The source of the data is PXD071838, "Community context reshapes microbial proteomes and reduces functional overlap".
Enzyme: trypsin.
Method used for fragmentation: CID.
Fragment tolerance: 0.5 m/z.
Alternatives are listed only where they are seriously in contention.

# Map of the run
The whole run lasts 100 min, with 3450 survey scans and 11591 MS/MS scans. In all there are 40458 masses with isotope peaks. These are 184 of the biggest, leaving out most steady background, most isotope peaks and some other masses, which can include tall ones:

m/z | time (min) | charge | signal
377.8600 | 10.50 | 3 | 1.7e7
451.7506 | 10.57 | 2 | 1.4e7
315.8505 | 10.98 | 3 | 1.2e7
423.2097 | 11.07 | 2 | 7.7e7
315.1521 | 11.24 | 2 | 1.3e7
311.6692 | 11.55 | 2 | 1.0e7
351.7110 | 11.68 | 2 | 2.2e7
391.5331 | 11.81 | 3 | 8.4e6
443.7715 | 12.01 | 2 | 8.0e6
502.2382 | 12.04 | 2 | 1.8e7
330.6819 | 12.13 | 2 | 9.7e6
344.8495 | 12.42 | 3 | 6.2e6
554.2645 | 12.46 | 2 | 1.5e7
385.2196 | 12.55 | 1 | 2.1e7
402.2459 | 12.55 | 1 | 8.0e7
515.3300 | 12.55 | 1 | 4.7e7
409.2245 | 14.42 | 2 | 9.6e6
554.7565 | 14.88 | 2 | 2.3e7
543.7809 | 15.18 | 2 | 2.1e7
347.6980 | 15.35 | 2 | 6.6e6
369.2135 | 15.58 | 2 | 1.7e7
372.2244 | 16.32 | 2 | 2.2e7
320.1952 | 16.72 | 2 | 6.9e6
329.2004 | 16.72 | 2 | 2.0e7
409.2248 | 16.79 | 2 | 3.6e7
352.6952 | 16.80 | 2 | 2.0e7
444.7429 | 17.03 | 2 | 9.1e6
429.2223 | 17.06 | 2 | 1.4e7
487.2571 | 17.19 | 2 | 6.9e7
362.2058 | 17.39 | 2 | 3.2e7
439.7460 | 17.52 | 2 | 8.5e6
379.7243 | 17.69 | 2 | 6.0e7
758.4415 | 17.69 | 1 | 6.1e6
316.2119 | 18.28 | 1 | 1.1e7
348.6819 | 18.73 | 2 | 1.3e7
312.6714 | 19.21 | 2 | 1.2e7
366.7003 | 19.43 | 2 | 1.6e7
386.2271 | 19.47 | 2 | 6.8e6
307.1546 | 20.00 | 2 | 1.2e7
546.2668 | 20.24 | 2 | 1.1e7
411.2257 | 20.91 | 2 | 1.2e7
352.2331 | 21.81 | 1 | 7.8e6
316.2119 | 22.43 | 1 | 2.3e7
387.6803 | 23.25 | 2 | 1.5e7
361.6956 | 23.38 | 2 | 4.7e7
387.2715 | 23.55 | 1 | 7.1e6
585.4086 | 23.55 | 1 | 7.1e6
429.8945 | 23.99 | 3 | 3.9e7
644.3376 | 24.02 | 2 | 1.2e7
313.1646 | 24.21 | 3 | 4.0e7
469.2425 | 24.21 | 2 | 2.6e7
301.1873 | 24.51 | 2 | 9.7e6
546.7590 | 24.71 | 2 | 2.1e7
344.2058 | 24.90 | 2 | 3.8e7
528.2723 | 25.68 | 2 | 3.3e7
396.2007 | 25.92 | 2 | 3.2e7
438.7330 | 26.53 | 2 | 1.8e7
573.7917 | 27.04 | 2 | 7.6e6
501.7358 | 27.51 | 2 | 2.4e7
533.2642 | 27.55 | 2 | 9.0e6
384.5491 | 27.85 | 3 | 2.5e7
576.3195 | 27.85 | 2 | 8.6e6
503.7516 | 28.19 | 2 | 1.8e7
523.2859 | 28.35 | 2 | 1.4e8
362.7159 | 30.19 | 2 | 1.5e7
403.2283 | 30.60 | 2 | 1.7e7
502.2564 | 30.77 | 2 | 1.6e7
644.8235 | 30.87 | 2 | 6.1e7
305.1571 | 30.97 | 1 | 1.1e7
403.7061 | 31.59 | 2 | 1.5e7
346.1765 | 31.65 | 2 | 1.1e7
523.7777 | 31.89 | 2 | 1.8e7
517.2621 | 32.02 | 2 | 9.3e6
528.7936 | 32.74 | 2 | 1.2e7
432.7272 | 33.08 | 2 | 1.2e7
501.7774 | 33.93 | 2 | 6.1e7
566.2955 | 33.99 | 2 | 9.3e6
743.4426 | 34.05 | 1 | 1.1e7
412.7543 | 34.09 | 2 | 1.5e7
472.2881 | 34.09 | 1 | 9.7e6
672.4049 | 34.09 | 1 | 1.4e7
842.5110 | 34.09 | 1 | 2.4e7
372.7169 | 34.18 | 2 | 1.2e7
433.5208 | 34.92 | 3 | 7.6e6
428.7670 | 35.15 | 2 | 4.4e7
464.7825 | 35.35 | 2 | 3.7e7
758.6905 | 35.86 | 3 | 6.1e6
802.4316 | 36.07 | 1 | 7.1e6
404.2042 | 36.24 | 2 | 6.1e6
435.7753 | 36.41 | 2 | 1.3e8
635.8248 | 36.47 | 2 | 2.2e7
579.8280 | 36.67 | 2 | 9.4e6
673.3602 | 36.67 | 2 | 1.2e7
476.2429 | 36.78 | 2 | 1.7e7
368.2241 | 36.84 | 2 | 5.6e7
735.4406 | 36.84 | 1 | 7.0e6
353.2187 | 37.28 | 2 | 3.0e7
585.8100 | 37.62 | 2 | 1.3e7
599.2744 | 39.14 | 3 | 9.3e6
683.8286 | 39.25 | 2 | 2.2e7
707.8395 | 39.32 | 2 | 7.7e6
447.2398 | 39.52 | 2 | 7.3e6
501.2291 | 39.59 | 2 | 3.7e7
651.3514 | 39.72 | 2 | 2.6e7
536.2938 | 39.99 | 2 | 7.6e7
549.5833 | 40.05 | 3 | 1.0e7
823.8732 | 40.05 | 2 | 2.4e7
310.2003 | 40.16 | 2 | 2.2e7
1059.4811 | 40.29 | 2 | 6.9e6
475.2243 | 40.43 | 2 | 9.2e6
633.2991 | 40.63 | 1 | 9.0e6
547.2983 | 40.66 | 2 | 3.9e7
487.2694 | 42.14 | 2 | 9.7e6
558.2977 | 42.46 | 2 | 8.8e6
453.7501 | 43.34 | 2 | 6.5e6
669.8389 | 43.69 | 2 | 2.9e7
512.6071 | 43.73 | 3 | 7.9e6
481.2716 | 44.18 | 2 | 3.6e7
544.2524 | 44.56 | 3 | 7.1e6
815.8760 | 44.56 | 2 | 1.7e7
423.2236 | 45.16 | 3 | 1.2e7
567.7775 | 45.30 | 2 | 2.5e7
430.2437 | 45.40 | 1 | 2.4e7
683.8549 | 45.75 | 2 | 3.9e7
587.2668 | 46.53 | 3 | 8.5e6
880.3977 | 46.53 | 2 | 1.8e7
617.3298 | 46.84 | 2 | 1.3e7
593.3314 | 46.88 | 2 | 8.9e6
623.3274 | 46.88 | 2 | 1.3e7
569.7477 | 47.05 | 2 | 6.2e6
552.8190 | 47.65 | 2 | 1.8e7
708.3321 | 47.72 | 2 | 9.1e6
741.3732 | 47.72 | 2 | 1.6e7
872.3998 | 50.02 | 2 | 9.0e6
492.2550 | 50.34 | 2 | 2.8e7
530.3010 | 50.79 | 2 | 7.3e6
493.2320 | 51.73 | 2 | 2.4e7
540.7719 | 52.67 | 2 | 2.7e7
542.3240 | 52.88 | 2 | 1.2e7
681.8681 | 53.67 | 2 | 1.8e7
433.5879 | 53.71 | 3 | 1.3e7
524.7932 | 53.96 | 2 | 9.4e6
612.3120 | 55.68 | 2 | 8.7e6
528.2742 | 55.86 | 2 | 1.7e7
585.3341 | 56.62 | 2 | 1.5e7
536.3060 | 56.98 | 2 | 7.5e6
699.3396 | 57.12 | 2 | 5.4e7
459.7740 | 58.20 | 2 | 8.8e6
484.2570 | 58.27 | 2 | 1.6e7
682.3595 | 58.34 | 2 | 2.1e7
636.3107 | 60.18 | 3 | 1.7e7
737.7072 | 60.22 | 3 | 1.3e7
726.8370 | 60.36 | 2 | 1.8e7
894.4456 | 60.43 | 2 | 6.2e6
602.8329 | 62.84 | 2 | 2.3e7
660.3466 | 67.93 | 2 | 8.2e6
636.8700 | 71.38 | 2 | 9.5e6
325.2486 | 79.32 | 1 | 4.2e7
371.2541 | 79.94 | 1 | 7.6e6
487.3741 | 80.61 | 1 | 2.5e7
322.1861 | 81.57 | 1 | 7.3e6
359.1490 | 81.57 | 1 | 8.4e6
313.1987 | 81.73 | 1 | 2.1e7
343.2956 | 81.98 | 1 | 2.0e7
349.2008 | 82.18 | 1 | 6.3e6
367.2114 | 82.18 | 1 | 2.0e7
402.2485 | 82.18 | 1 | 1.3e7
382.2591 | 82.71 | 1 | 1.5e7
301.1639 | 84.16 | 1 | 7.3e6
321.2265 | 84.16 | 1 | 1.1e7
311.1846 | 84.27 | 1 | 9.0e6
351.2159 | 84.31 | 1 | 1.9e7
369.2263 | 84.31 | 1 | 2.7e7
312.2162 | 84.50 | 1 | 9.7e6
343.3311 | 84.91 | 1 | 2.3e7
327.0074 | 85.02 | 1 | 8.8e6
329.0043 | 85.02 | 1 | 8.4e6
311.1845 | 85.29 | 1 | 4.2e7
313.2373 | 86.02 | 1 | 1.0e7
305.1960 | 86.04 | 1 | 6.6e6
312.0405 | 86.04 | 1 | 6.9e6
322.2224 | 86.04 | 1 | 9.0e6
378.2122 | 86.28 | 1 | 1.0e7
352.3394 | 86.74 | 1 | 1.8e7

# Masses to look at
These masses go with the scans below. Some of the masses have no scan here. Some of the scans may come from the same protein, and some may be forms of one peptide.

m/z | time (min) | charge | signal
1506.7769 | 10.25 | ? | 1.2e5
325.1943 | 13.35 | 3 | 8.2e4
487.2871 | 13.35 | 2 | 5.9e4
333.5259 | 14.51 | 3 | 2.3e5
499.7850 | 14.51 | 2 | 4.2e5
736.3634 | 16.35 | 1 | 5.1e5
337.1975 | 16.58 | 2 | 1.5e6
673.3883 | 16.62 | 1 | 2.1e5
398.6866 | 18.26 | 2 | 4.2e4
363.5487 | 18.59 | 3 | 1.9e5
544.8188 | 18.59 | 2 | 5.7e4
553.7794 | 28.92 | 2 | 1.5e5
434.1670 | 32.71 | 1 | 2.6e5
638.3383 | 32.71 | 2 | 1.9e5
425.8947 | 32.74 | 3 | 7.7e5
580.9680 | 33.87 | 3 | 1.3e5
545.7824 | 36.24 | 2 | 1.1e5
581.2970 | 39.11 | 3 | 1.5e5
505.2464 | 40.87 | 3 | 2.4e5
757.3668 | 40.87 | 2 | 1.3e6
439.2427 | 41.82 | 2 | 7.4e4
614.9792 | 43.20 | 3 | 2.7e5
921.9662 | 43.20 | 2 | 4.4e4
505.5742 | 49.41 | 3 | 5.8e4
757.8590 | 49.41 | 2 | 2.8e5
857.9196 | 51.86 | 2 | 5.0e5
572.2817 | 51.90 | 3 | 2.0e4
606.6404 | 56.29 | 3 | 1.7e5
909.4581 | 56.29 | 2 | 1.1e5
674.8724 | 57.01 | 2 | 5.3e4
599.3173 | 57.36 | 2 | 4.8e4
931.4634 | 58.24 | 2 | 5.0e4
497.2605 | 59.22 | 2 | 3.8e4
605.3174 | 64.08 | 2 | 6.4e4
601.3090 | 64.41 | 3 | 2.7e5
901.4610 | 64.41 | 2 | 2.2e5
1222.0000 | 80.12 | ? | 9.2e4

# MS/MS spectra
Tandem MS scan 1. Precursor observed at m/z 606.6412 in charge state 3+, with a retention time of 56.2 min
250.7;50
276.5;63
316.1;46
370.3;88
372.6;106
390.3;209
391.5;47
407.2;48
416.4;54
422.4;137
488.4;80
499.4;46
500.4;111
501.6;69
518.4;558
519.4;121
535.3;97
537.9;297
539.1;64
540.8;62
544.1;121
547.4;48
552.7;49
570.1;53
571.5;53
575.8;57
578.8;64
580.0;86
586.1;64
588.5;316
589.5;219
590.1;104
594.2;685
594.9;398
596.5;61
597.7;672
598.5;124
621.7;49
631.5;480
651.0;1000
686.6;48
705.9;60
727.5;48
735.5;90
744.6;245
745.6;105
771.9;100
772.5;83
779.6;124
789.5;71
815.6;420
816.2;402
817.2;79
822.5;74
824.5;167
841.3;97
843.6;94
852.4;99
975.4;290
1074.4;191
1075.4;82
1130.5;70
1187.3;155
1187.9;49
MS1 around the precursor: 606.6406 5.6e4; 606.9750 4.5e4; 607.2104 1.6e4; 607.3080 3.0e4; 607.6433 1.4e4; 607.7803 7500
Putative peptide: AVADM(+15.99)AEGDVVLLQNTR
Match confidence: 90%
Explained peaks: y3 = 390.3, y3 isotope = 391.5, y7++ = 422.4, b10++ = 488.4, y4-H2O = 500.4, y4 = 518.4, y4 isotope = 519.4, b11++ = 537.9, b12++ = 594.2, y5 = 631.5, b13++ = 651.0, b14-H2O++ = 705.9, y6-NH3 = 727.5, y6 = 744.6, y6 isotope = 745.6, b15++ = 771.9, y15-H2O++ = 815.6, b16++ = 822.5, y15++ = 824.5, y7 = 843.6, b10 = 975.4, b11 = 1074.4, b11 isotope = 1075.4

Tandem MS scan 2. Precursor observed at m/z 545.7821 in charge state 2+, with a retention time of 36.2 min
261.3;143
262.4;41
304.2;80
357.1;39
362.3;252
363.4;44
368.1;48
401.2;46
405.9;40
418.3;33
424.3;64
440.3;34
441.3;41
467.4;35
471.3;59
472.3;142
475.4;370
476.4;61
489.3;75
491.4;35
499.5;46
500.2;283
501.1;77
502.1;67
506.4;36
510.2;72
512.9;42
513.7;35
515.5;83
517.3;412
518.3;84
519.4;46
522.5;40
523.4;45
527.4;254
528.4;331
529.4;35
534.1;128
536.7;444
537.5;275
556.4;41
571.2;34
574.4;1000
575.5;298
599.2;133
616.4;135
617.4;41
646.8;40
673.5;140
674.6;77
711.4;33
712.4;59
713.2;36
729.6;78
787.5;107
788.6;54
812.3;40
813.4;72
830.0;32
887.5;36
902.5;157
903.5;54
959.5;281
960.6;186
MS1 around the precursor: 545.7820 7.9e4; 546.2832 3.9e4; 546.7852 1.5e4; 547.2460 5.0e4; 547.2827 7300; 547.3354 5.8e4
Putative peptide: MGDNVVLTGGK
Match confidence: 99%
Explained peaks: y3 = 261.3, b3 = 304.2, y4 = 362.3, y4 isotope = 363.4, b4-NH3 = 401.2, b4 = 418.3, y5 = 475.4, y5 isotope = 476.4, b5-NH3 = 500.2, b5-NH3 isotope = 501.1, b5 = 517.3, b5 isotope = 518.3, prec-H2O++ = 536.7, y6-H2O = 556.4, y6 = 574.4, y6 isotope = 575.5, b6 = 616.4, b6 isotope = 617.4, y7 = 673.5, y7 isotope = 674.6, b7-H2O = 711.4, b7-NH3 = 712.4, b7-NH3 isotope = 713.2, b7 = 729.6, y8 = 787.5, y8 isotope = 788.6, b8-NH3 = 813.4, b9 = 887.5, y9 = 902.5, y9 isotope = 903.5, y10 = 959.5, y10 isotope = 960.6

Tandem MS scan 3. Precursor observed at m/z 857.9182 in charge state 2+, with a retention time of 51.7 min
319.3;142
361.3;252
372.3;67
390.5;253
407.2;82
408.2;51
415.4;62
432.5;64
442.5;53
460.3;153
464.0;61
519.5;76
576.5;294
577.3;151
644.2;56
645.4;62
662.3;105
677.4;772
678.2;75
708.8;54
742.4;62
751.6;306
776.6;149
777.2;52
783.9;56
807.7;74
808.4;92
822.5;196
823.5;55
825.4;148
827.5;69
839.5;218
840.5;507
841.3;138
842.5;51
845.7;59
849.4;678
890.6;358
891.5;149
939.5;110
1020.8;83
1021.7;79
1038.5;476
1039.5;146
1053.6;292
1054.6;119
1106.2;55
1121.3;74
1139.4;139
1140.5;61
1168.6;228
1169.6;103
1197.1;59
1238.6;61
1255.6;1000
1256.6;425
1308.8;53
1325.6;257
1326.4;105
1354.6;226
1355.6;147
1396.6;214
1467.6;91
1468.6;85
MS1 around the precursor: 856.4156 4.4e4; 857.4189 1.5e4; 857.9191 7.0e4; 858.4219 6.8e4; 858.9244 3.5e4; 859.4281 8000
Putative peptide: VNFVSDYNVTGEAATK
Match confidence: 99%
Explained peaks: y3 = 319.3, b3 = 361.3, y4-H2O = 372.3, y4 = 390.5, a4 = 432.5, b4-H2O = 442.5, b4 = 460.3, y6 = 576.5, b6-H2O = 644.2, b6-NH3 = 645.4, b6 = 662.3, y7 = 677.4, y14-H2O++ = 742.4, y14++ = 751.6, y8 = 776.6, b7-NH3 = 808.4, b7 = 825.4, prec-H2O++ = 849.4, y9 = 890.6, y9 isotope = 891.5, b8 = 939.5, b9 = 1038.5, b9 isotope = 1039.5, y10 = 1053.6, y10 isotope = 1054.6, b10 = 1139.4, b10 isotope = 1140.5, y11 = 1168.6, y11 isotope = 1169.6, y12-NH3 = 1238.6, y12 = 1255.6, y12 isotope = 1256.6, b12-NH3 = 1308.8, b12 = 1325.6, b12 isotope = 1326.4, y13 = 1354.6, y13 isotope = 1355.6, b13 = 1396.6, b14 = 1467.6, b14 isotope = 1468.6

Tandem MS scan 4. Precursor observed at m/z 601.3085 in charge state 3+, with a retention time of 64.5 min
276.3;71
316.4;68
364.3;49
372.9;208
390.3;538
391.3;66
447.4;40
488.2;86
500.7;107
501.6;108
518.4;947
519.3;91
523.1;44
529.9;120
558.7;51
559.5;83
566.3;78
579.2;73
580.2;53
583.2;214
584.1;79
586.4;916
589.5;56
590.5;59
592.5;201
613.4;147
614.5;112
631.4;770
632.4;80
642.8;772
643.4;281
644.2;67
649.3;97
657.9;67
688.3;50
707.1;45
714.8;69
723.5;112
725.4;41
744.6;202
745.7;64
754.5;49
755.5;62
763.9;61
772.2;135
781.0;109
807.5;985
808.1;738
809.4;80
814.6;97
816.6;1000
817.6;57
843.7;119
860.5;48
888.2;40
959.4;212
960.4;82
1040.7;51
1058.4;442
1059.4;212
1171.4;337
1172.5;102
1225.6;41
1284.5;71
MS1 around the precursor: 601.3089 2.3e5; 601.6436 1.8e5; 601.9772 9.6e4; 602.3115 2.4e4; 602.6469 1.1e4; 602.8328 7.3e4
Relative to scan 1, the neutral mass is about 16.00 Da lighter. Shared peaks include scan 1's y3, y4, y5, y6 and y7. Shifted by that mass, divided by the ion's charge: scan 1's b10 to 959.4, b11 to 1058.4, b12++ to 586.4, b13++ to 642.8, b15++ to 763.9.
Putative peptide: AVADMAEGDVVLLQNTR
Match confidence: 99%
Explained peaks: y2 = 276.3, y5++ = 316.4, y6++ = 372.9, y3 = 390.3, y3 isotope = 391.3, b5 = 488.2, y4 = 518.4, y4 isotope = 519.3, b6 = 559.5, b12++ = 586.4, y5-H2O or y11-H2O++ = 613.4, y5 = 631.4, y5 isotope = 632.4, b13++ = 642.8, y12++ = 657.9, b7 = 688.3, b14++ = 707.1, y13++ = 723.5, y6 = 744.6, y6 isotope = 745.7, b15++ = 763.9, y14-H2O++ = 772.2, y14++ = 781.0, y15-H2O++ = 807.5, b16++ = 814.6, y15++ = 816.6, y7 = 843.7, b9 = 860.5, b10 = 959.4, b10 isotope = 960.4, b11 = 1058.4, b11 isotope = 1059.4, b12 = 1171.4, b12 isotope = 1172.5

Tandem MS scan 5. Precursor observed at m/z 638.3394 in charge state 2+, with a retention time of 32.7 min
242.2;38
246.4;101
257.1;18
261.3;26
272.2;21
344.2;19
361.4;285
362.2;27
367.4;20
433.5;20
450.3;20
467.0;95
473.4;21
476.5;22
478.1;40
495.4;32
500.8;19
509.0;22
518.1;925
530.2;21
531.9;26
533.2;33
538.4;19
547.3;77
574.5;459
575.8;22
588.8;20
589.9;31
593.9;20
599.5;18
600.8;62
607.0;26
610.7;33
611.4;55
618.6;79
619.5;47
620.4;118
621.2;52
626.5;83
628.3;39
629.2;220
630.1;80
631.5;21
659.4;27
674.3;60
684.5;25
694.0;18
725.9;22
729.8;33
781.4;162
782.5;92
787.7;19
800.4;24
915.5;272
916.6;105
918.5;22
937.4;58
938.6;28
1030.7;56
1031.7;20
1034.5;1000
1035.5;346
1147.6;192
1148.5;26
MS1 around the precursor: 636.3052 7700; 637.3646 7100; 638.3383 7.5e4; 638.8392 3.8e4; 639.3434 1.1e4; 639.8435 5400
Putative peptide: KLPGVYAADDRA
Match confidence: 99%
Explained peaks: b2 = 242.2, y2 = 246.4, y3 = 361.4, y3 isotope = 362.2, y4 = 476.5, b5 = 495.4, y10++ = 518.1, y5 = 547.3, y11++ = 574.5, y6 = 618.6, prec-H2O++ = 629.2, y7 = 781.4, b8 = 800.4, b9 = 915.5, b9 isotope = 916.6, y9 = 937.4, b10 = 1030.7, b10 isotope = 1031.7, y10 = 1034.5, y10 isotope = 1035.5, y11 = 1147.6, y11 isotope = 1148.5

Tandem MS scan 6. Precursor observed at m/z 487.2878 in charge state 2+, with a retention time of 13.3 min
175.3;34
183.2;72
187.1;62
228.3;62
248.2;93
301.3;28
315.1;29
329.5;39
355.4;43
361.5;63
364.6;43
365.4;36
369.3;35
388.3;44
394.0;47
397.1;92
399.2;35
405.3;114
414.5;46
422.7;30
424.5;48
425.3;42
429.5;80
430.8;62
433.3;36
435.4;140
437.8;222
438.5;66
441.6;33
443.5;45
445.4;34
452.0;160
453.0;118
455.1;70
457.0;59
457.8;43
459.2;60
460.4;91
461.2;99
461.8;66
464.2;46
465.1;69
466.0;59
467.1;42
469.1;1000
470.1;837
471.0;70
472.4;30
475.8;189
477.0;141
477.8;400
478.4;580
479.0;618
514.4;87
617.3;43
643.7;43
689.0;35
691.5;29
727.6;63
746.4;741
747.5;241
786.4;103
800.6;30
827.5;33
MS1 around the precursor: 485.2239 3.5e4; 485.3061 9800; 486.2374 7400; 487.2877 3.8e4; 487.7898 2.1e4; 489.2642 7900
Putative peptide: VKGNDVITK
Match confidence: 99%
Explained peaks: b2 = 228.3, y2 = 248.2, y3 = 361.5, b4 = 399.2, y8++ = 437.8, y4 = 460.4, prec-H2O++ = 478.4, b5 = 514.4, y7 = 746.4, y7 isotope = 747.5, b8 = 827.5

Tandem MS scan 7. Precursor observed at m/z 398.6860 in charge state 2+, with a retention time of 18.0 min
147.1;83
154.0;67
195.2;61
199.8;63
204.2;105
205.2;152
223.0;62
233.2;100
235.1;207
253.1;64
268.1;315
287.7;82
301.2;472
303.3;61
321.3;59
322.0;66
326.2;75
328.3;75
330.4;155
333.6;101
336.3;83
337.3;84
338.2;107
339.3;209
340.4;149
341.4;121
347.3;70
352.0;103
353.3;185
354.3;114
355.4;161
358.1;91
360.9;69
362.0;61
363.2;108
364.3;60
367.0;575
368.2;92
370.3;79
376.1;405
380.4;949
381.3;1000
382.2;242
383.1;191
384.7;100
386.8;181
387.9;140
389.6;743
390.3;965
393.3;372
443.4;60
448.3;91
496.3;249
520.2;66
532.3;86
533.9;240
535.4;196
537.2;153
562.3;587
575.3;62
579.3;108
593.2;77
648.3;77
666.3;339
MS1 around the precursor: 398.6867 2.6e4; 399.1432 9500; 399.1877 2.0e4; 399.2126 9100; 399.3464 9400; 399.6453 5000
Putative peptide: SM(+15.99)NFPGK
Match confidence: 99%
Explained peaks: y1 = 147.1, y2 = 204.2, b2 = 235.1, y3 = 301.2, a3 = 321.3, y6++ = 355.4, prec-H2O++ = 389.6, y4 = 448.3, b4 = 496.3, y5 = 562.3, b5-H2O = 575.3, b5 = 593.2

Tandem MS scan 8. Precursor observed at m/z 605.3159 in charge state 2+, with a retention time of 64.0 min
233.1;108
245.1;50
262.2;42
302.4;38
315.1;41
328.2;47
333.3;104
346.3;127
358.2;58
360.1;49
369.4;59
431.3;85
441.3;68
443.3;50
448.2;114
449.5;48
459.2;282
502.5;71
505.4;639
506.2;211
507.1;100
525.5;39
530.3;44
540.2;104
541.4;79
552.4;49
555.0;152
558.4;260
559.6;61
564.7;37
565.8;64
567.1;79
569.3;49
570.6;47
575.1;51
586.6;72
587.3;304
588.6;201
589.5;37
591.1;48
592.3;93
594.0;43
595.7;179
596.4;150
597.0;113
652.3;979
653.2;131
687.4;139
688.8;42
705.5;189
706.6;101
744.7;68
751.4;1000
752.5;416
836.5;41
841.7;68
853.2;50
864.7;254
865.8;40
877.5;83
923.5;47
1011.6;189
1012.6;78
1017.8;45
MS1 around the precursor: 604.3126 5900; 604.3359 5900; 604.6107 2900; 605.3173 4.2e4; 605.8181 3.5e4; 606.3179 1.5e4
Putative peptide: TPFIVFGDASR
Match confidence: 99%
Explained peaks: y2-NH3 = 245.1, y2 = 262.2, y3-H2O = 315.1, b3-H2O = 328.2, y3 = 333.3, b3 = 346.3, y4-NH3 or a4 = 431.3, b4-H2O = 441.3, y4 = 448.2, b4 = 459.2, y5 = 505.4, y5 isotope = 506.2, y10++ = 555.0, b5 = 558.4, b5 isotope = 559.6, prec-H2O++ = 596.4, y6 = 652.3, y6 isotope = 653.2, b6-H2O = 687.4, b6 = 705.5, b6 isotope = 706.6, y7 = 751.4, y7 isotope = 752.5, y8 = 864.7, y8 isotope = 865.8, b8 = 877.5, y9 = 1011.6, y9 isotope = 1012.6

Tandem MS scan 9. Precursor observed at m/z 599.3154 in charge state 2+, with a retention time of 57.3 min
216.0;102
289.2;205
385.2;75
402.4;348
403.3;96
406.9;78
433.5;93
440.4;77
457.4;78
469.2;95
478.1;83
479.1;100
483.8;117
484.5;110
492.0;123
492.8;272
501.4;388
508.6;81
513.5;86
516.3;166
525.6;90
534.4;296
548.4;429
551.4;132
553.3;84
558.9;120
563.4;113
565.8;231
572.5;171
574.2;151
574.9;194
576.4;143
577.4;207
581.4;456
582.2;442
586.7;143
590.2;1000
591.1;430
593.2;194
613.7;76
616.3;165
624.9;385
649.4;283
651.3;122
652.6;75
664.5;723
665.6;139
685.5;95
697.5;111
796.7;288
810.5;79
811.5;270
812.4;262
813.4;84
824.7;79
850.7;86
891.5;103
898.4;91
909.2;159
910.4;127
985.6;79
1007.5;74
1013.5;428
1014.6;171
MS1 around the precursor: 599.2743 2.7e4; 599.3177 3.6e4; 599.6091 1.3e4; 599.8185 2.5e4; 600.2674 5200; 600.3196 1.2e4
Putative peptide: LADSFYVLNR
Match confidence: 99%
Explained peaks: y2 = 289.2, y3-NH3 = 385.2, y3 = 402.4, y3 isotope = 403.3, y4 = 501.4, b5-H2O = 516.3, b5 = 534.4, prec-H2O++ = 590.2, y5 = 664.5, y5 isotope = 665.6, b6 = 697.5, y6 = 811.5, b8-H2O = 891.5, y8 = 1013.5, y8 isotope = 1014.6

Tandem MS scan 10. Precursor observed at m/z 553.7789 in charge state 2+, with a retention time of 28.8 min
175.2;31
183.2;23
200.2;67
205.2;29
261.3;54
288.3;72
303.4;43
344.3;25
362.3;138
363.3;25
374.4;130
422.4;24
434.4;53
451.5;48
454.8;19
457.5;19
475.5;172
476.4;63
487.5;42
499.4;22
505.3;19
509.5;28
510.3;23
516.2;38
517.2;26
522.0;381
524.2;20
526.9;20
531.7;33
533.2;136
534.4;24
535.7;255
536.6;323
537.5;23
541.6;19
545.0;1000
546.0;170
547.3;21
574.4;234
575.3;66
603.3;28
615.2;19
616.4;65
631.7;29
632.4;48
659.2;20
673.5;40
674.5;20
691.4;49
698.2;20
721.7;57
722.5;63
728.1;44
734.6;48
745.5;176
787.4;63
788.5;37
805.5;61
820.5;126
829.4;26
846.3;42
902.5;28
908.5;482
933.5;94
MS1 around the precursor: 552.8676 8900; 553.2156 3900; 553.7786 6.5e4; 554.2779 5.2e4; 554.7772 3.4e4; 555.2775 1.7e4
Relative to scan 2, this peptide measures about 15.99 Da heavier. The peaks in common include scan 2's y3, y4, y5, y6, y7, y8 and y9. Shifted by that mass: that scan's b5 to 533.2, b6 to 632.4, b7 to 745.5.
Putative peptide: M(+15.99)GDNVVLTGGK
Match confidence: 99%
Explained peaks: b2 = 205.2, y3 = 261.3, y4-H2O = 344.3, y4 = 362.3, y4 isotope = 363.3, y5 = 475.5, y5 isotope = 476.4, b5-NH3 = 516.2, b5 = 533.2, b5 isotope = 534.4, prec-H2O++ = 545.0, y6 = 574.4, y6 isotope = 575.3, b6 = 632.4, y7 = 673.5, y7 isotope = 674.5, b7 = 745.5, y8 = 787.4, y8 isotope = 788.5, b8-NH3 = 829.4, y9 = 902.5

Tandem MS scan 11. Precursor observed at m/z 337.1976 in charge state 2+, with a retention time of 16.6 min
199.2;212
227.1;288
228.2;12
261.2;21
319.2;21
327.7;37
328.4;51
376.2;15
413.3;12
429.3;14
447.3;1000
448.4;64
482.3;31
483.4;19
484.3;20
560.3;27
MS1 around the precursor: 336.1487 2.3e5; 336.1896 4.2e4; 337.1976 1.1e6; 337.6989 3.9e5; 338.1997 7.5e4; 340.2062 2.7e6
Putative peptide: LIADGGK
Match confidence: 90%
Explained peaks: a2 = 199.2, b2 = 227.1, y3 = 261.2, prec-H2O++ = 328.4, b4 = 413.3, y5-H2O = 429.3, y5 = 447.3, y5 isotope = 448.4, y6 = 560.3

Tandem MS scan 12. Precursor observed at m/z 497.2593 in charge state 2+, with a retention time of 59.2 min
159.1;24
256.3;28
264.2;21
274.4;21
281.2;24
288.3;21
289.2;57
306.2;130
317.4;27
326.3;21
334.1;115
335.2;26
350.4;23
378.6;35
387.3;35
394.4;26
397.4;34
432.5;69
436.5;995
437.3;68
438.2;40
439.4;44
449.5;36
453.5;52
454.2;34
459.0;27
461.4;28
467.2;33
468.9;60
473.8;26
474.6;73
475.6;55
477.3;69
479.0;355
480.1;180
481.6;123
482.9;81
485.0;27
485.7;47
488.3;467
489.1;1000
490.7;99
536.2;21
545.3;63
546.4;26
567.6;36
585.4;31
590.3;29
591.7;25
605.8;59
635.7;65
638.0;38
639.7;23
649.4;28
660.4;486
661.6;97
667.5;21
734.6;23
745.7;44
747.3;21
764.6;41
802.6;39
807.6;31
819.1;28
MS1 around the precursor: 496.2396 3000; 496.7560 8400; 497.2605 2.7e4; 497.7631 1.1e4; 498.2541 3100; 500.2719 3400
Putative peptide: WFDASLVR
Match confidence: 80%
Other contenders: anything else (20%)
Explained peaks: a2 = 306.2, b2 = 334.1, y3 = 387.3, prec-H2O++ = 488.3, prec-NH3++ = 489.1, y5 = 545.3, y5 isotope = 546.4, y6 = 660.4, y6 isotope = 661.6, y7 = 807.6

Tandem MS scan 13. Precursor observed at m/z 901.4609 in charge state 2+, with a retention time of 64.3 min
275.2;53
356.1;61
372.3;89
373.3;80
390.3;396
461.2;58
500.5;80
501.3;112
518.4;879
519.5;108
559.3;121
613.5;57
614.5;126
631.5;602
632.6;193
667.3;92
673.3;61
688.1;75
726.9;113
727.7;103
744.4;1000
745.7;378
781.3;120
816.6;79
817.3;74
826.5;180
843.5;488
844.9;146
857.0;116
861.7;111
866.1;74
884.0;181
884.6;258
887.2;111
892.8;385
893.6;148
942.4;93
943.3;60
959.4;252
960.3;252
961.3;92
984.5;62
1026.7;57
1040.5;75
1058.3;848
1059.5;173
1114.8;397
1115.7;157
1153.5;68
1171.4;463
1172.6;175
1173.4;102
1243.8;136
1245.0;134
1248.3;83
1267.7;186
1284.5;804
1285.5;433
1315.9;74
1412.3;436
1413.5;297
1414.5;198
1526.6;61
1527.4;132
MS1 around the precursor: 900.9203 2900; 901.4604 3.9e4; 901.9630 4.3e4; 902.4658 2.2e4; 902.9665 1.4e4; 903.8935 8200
The same neutral mass as scan 4, at another charge and at about the same time. Shared peaks include scan 4's b11, b12, y3, y4, y5, y6, y7 and y15++.
Putative peptide: AVADMAEGDVVLLQNTR
Match confidence: 99%
Explained peaks: y3-H2O = 372.3, y3 = 390.3, y4-NH3 = 501.3, y4 = 518.4, y4 isotope = 519.5, b6 = 559.3, y5 = 631.5, y5 isotope = 632.6, b7 = 688.1, y6 = 744.4, y15++ = 816.6, y7-NH3 = 826.5, y7 = 843.5, y16-H2O++ = 857.0, y16++ = 866.1, prec-H2O++ = 892.8, y8 = 942.4, y8 isotope = 943.3, b10 = 959.4, b11 = 1058.3, b11 isotope = 1059.5, y10 = 1114.8, y10 isotope = 1115.7, b12-H2O = 1153.5, b12 = 1171.4, b12 isotope = 1172.6, y11 = 1243.8, y11 isotope = 1245.0, b13 = 1284.5, b13 isotope = 1285.5, b15 = 1526.6

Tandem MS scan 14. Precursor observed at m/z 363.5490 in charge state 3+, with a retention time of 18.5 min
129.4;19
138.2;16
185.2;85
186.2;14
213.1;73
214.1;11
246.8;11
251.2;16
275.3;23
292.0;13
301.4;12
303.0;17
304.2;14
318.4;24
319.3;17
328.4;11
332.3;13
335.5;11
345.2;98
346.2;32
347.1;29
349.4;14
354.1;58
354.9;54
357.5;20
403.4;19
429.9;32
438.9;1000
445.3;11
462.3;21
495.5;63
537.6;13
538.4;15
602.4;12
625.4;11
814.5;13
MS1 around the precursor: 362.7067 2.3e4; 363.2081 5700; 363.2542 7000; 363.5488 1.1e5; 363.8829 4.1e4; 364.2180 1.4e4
Putative peptide: VIAGGTLSDKK
Match confidence: 98%
Explained peaks: a2 = 185.2, b2 = 213.1, y2 = 275.3, prec-H2O+++ = 357.5, y9-H2O++ = 429.9, y9++ = 438.9, y10++ = 495.5

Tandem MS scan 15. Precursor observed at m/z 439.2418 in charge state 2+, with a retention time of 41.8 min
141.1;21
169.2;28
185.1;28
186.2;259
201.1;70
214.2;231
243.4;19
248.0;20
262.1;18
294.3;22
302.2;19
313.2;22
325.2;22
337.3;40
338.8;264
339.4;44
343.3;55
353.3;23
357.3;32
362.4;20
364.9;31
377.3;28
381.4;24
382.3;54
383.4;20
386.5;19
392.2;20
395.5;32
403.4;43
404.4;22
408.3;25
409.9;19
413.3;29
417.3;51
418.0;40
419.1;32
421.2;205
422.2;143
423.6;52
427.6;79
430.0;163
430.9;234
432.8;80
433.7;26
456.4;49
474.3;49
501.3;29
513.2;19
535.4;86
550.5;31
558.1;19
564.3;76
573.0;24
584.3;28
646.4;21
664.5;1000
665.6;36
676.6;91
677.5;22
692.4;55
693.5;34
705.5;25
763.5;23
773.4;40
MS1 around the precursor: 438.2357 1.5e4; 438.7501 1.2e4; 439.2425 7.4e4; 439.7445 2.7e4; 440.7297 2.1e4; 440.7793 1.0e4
Putative peptide: NVEIGAFK
Match confidence: 99%
Explained peaks: a2 = 186.2, b2 = 214.2, y2 = 294.3, b3-H2O = 325.2, b3 = 343.3, b4 = 456.4, y5 = 535.4, b6 = 584.3, y6-H2O = 646.4, y6 = 664.5, y6 isotope = 665.6, y7 = 763.5

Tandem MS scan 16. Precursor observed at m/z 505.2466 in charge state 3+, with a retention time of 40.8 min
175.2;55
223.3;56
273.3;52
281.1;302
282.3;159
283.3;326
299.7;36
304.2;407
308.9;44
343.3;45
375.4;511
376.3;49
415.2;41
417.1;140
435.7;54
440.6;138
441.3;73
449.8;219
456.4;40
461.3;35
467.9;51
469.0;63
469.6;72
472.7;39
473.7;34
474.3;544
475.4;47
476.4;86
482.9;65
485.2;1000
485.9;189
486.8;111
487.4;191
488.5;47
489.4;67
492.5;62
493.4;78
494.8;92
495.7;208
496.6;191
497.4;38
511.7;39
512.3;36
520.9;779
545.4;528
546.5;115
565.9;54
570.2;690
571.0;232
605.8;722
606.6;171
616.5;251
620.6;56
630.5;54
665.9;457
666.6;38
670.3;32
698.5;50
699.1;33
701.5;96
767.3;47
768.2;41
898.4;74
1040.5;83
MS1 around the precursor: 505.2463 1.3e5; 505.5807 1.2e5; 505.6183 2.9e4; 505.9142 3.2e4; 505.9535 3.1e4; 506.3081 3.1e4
Putative peptide: NGPNEGESLAAVAER
Match confidence: 99%
Explained peaks: y1 = 175.2, y5++ = 273.3, y2 = 304.2, y6++ = 308.9, y3 = 375.4, y3 isotope = 376.3, b9++ = 449.8, y4-H2O = 456.4, y4 = 474.3, y4 isotope = 475.4, b10-H2O++ = 476.4, b10++ = 485.2, b5 = 512.3, b11++ = 520.9, y5 = 545.4, y5 isotope = 546.5, b12++ = 570.2, b13++ = 605.8, y6 = 616.5, b7 = 698.5, b9 = 898.4, b11 = 1040.5

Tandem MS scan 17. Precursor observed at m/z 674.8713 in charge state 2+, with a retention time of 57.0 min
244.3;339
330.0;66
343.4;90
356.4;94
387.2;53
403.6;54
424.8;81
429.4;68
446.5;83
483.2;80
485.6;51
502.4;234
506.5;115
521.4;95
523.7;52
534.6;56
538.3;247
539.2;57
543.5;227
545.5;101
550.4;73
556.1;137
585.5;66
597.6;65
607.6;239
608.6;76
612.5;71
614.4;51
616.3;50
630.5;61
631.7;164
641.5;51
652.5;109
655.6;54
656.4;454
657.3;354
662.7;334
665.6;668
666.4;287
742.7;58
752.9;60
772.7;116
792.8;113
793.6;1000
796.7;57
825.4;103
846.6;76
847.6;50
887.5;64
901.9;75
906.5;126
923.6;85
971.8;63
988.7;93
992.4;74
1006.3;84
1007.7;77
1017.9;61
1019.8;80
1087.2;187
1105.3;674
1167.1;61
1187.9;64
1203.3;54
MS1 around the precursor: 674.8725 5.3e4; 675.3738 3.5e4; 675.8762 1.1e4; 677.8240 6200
Putative peptide: ESILIGETYVPK
Match confidence: 99%
Explained peaks: y2 = 244.3, y3 = 343.4, y4 = 506.5, b5-H2O = 538.3, b5-H2O isotope = 539.2, a6 = 585.5, y5 = 607.6, y5 isotope = 608.6, prec-H2O++ = 665.6, b7 = 742.7, y7 = 793.6, b8-H2O = 825.4, y8 = 906.5, b9-H2O = 988.7, y9 = 1019.8

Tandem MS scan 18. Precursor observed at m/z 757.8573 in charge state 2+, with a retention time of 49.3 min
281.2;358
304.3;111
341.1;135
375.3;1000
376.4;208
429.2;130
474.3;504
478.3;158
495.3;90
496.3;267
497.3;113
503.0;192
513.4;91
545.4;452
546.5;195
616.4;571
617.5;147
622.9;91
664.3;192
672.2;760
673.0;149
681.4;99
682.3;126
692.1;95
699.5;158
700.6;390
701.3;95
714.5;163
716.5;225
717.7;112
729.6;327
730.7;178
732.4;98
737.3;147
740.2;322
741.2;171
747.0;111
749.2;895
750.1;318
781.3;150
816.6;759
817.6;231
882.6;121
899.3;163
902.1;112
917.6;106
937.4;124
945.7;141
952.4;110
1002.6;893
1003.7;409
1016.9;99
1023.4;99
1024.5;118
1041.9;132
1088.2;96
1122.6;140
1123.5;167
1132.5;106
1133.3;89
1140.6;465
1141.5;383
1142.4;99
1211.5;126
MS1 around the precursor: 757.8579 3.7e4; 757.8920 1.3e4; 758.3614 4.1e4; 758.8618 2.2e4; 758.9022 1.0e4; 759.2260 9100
Compared with scan 16, the neutral mass is about 0.98 Da heavier. Shared peaks include that scan's y2, y3, y4, y5 and y6.
Putative peptide: N(+0.98)GPNEGESLAAVAER
Match confidence: 85%
Other contenders: NGPN(+0.98)EGESLAAVAER (5%)
Positional isomers that this scan does not fully resolve.
Explained peaks (top candidate): y2 = 304.3, y3 = 375.3, y3 isotope = 376.4, y4 = 474.3, b5-H2O = 495.3, b5-NH3 = 496.3, b5-NH3 isotope = 497.3, b5 = 513.4, y5 = 545.4, y5 isotope = 546.5, y6 = 616.4, y6 isotope = 617.5, y13++ = 672.2, b7-H2O = 681.4, b7-NH3 = 682.3, y14++ = 700.6, y7 = 729.6, y7 isotope = 730.7, prec-H2O++ = 749.2, y8 = 816.6, y8 isotope = 817.6, b9 = 899.3, y9 = 945.7, b10-H2O = 952.4, y10 = 1002.6, y10 isotope = 1003.7, b11-H2O = 1023.4, b11-NH3 = 1024.5, b12-H2O = 1122.6, b12-NH3 = 1123.5, b12 = 1140.6, b12 isotope = 1141.5, b13 = 1211.5

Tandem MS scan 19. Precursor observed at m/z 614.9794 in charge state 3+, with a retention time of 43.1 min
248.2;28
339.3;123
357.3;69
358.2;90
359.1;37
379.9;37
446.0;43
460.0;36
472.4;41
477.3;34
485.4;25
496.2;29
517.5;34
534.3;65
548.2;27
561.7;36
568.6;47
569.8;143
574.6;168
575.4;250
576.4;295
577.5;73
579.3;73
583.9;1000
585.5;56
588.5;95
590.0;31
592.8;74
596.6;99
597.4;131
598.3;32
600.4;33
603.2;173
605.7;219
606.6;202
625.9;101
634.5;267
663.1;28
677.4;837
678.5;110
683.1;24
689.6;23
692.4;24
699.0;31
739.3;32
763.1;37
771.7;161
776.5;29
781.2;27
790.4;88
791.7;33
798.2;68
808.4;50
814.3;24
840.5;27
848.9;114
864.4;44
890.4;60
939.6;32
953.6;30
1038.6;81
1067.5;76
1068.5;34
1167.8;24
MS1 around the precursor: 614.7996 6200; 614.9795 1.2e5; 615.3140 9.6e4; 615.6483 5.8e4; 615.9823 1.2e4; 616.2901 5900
Relative to scan 3, this peptide measures about 128.09 Da heavier. The peaks in common include that scan's y6, y7, y8 and y9. Shifted by that mass: scan 3's b4 to 588.5 (b5 here), b6 to 790.4 (b7 here), b7 to 953.6 (b8 here), b8 to 1067.5 (b9 here).
Putative peptide: KVNFVSDYNVTGEAATK
Match confidence: 99%
Explained peaks: y2 = 248.2, y7++ = 339.3, y9++ = 446.0, b8++ = 477.3, b9++ = 534.3, y6 = 576.4, y6 isotope = 577.5, b10++ = 583.9, b5 = 588.5, b11++ = 634.5, b12++ = 663.1, y7 = 677.4, y7 isotope = 678.5, b14++ = 763.1, y8 = 776.5, b7 = 790.4, y15++ = 808.4, b16++ or y16-H2O++ = 848.9, y9 = 890.4, b8 = 953.6, b9 = 1067.5, b9 isotope = 1068.5

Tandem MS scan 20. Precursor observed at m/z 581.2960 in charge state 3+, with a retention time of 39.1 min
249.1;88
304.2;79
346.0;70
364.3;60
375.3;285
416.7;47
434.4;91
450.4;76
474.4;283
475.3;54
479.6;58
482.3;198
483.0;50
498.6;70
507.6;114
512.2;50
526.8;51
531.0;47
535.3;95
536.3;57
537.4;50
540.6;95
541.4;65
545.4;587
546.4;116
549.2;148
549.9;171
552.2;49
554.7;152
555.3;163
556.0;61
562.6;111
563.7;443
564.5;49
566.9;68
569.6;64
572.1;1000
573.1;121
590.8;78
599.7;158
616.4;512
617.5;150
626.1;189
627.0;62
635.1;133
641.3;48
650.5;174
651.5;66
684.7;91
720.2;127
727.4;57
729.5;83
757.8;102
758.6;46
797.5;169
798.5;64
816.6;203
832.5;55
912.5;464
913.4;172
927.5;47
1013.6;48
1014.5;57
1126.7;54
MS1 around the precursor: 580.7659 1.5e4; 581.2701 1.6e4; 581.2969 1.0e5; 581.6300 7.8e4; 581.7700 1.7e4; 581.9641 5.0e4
Relative to scan 18, this peptide measures about 227.17 Da heavier. The peaks in common include that scan's y2, y3, y4, y5, y6, y7 and y8. Shifted by that mass: that scan's b9 to 1126.7 (b11 here).
Putative peptide: VKN(+0.98)GPNEGESLAAVAER
Match confidence: 80%
Other contenders: VKNGPN(+0.98)EGESLAAVAER (10%)
Positional isomers that this scan does not fully resolve.
Explained peaks (top candidate): b5++ = 249.1, y2 = 304.2, y3 = 375.3, y4 = 474.4, y4 isotope = 475.3, b10++ = 507.6, y5 = 545.4, y5 isotope = 546.4, b11++ = 563.7, b12++ = 599.7, y6 = 616.4, y6 isotope = 617.5, b13-H2O++ = 626.1, b13++ = 635.1, b14++ = 684.7, b15++ = 720.2, y7 = 729.5, y15++ = 757.8, b8 = 797.5, y8 = 816.6, y9-H2O = 927.5, b10 = 1013.6, b11 = 1126.7

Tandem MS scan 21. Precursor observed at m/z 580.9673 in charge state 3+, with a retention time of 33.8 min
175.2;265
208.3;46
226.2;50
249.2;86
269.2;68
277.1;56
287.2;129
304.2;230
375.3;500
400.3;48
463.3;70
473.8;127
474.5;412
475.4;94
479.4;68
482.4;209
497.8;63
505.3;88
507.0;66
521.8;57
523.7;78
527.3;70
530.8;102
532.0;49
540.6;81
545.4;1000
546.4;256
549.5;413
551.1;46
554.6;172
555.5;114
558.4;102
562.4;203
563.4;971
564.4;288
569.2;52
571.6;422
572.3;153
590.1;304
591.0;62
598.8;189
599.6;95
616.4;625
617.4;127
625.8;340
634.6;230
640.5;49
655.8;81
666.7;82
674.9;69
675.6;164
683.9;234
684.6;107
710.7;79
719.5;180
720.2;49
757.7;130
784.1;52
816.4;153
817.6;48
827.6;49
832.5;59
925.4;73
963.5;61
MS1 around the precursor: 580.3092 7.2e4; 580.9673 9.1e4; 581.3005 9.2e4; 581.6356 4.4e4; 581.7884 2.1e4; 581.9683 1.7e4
Against scan 16, this peptide measures about 227.16 Da heavier. Shared peaks include scan 16's y1, y2, y3, y4, y5 and y6. Shifted by that mass, divided by the ion's charge: that scan's b7 to 925.4 (b9 here), b9++ to 563.4 (b11++ here), b10++ to 598.8 (b12++ here), b11++ to 634.6 (b13++ here), b12++ to 683.9 (b14++ here).
Putative peptide: VKNGPNEGESLAAVAER
Match confidence: 99%
Explained peaks: y1 = 175.2, y2-NH3 = 287.2, y2 = 304.2, y3 = 375.3, b9++ = 463.3, y4 = 474.5, y4 isotope = 475.4, b10-H2O++ = 497.8, b10++ = 507.0, y5-H2O = 527.3, y5 = 545.4, y5 isotope = 546.4, b11++ = 563.4, b12-H2O++ = 590.1, b12++ = 598.8, y6 = 616.4, y6 isotope = 617.4, b13++ = 634.6, b14-H2O++ = 674.9, b14++ = 683.9, b15++ = 719.5, y15++ = 757.7, b16++ = 784.1, y8 = 816.4, y8 isotope = 817.6, b9 = 925.4

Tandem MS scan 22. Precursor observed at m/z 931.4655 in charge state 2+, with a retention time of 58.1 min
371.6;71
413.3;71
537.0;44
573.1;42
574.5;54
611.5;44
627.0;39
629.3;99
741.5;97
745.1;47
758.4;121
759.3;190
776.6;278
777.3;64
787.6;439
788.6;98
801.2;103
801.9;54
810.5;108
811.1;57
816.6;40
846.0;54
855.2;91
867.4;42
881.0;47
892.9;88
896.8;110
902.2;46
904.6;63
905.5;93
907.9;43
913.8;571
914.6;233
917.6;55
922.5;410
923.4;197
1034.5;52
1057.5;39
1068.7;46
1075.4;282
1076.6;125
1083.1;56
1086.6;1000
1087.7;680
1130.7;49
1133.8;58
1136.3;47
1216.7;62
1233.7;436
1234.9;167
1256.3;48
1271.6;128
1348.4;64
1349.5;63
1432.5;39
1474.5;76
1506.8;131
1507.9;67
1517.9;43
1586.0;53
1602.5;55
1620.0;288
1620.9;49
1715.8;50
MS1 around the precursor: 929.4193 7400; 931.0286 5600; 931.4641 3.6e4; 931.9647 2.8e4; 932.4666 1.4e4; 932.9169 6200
Putative peptide: none found

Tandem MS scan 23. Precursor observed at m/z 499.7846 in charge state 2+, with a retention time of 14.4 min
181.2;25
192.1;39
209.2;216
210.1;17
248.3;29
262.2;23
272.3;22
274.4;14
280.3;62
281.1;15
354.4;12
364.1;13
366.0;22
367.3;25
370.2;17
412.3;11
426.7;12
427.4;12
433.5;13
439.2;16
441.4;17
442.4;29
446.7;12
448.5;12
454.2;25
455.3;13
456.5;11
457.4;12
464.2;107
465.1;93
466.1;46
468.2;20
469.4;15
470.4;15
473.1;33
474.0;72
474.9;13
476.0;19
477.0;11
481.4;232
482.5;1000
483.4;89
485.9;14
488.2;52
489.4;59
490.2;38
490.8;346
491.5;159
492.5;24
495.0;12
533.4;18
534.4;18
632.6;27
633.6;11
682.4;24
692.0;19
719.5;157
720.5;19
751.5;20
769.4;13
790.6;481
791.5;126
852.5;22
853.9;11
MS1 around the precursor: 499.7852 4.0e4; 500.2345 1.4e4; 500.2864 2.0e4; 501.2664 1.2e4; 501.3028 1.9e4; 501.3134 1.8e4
Putative peptide: AHASVSVVTK
Match confidence: 99%
Explained peaks: a2 = 181.2, b2 = 209.2, y2 = 248.3, b3-H2O = 262.2, b3 = 280.3, b4 = 367.3, y9++ = 464.2, prec-H2O++ = 490.8, y6 = 632.6, y6 isotope = 633.6, y7 = 719.5, y7 isotope = 720.5, y8 = 790.6, y8 isotope = 791.5, b9 = 852.5

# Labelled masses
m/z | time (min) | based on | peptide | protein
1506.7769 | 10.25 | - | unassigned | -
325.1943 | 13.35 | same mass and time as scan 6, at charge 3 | VKGNDVITK | Pyruvate kinase (A0A1M6ASV9)
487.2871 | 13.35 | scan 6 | VKGNDVITK | Pyruvate kinase (A0A1M6ASV9)
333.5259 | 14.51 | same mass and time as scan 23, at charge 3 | AHASVSVVTK | pgk
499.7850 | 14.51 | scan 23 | AHASVSVVTK | pgk
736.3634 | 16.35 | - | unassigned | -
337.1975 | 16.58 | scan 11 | LIADGGK | pgk
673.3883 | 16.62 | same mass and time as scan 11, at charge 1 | LIADGGK | pgk
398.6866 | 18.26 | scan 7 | SM(+15.99)NFPGK | Pyruvate kinase (A0A1M6ASV9)
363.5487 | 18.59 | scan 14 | VIAGGTLSDKK | Pyruvate kinase (A0A1M6ASV9)
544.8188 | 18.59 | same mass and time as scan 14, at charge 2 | VIAGGTLSDKK | Pyruvate kinase (A0A1M6ASV9)
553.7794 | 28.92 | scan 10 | M(+15.99)GDNVVLTGGK | Pyruvate kinase (A0A1M6ASV9)
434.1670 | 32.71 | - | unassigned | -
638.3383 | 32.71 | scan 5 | KLPGVYAADDRA | pgk
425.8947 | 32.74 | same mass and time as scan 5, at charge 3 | KLPGVYAADDRA | pgk
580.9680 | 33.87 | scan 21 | VKNGPNEGESLAAVAER | pgk
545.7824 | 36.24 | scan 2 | MGDNVVLTGGK | Pyruvate kinase (A0A1M6ASV9)
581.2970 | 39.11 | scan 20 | VKN(+0.98)GPNEGESLAAVAER (site uncertain) | pgk
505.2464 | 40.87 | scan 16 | NGPNEGESLAAVAER | pgk
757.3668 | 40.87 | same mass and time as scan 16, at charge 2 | NGPNEGESLAAVAER | pgk
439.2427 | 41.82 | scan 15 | NVEIGAFK | RNA polymerase, alpha chain C terminal domain (A0A1M5X0D8)
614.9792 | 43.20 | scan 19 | KVNFVSDYNVTGEAATK | pgk
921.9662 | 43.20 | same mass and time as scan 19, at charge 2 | KVNFVSDYNVTGEAATK | pgk
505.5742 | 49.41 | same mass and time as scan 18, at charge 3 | N(+0.98)GPNEGESLAAVAER (site uncertain) | pgk
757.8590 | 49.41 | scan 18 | N(+0.98)GPNEGESLAAVAER (site uncertain) | pgk
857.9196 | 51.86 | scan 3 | VNFVSDYNVTGEAATK | pgk
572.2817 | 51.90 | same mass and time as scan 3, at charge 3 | VNFVSDYNVTGEAATK | pgk
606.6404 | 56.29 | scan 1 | AVADM(+15.99)AEGDVVLLQNTR | pgk
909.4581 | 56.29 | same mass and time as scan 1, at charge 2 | AVADM(+15.99)AEGDVVLLQNTR | pgk
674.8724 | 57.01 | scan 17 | ESILIGETYVPK | RNA polymerase, alpha chain C terminal domain (A0A1M5X0D8)
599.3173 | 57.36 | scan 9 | LADSFYVLNR | RNA polymerase, alpha chain C terminal domain (A0A1M5X0D8)
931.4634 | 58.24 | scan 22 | unassigned | -
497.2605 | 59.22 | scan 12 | WFDASLVR (uncertain) | RNA polymerase, alpha chain C terminal domain (A0A1M5X0D8), if the peptide is right
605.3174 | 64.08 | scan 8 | TPFIVFGDASR | RNA polymerase, alpha chain C terminal domain (A0A1M5X0D8)
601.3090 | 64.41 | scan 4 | AVADMAEGDVVLLQNTR | pgk
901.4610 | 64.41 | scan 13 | AVADMAEGDVVLLQNTR | pgk
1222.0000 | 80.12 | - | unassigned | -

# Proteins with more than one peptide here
- Scans 1, 3, 4, 5, 11, 13, 16, 18, 19, 20, 21 and 23: 8 peptides of Phosphoglycerate kinase (pgk, A0A1M6EF15, Butyrivibrio fibrisolvens). These scans cover residues 49-55, 65-81, 89-122, 160-169 and 401-412 of its 412 residues.
- Scans 2, 6, 7, 10 and 14: 4 peptides of Pyruvate kinase (SAMN02745229_03024, A0A1M6ASV9, Butyrivibrio fibrisolvens). These scans cover residues 135-161 and 444-454 of its 475 residues.
- Scans 8, 9, 15 and 17: 4 peptides of RNA polymerase, alpha chain C terminal domain (SAMN02745229_01206, A0A1M5X0D8, Butyrivibrio fibrisolvens). These scans cover residues 435-446, 501-510, 539-546 and 590-600 of its 924 residues. Scan 12 may belong here too.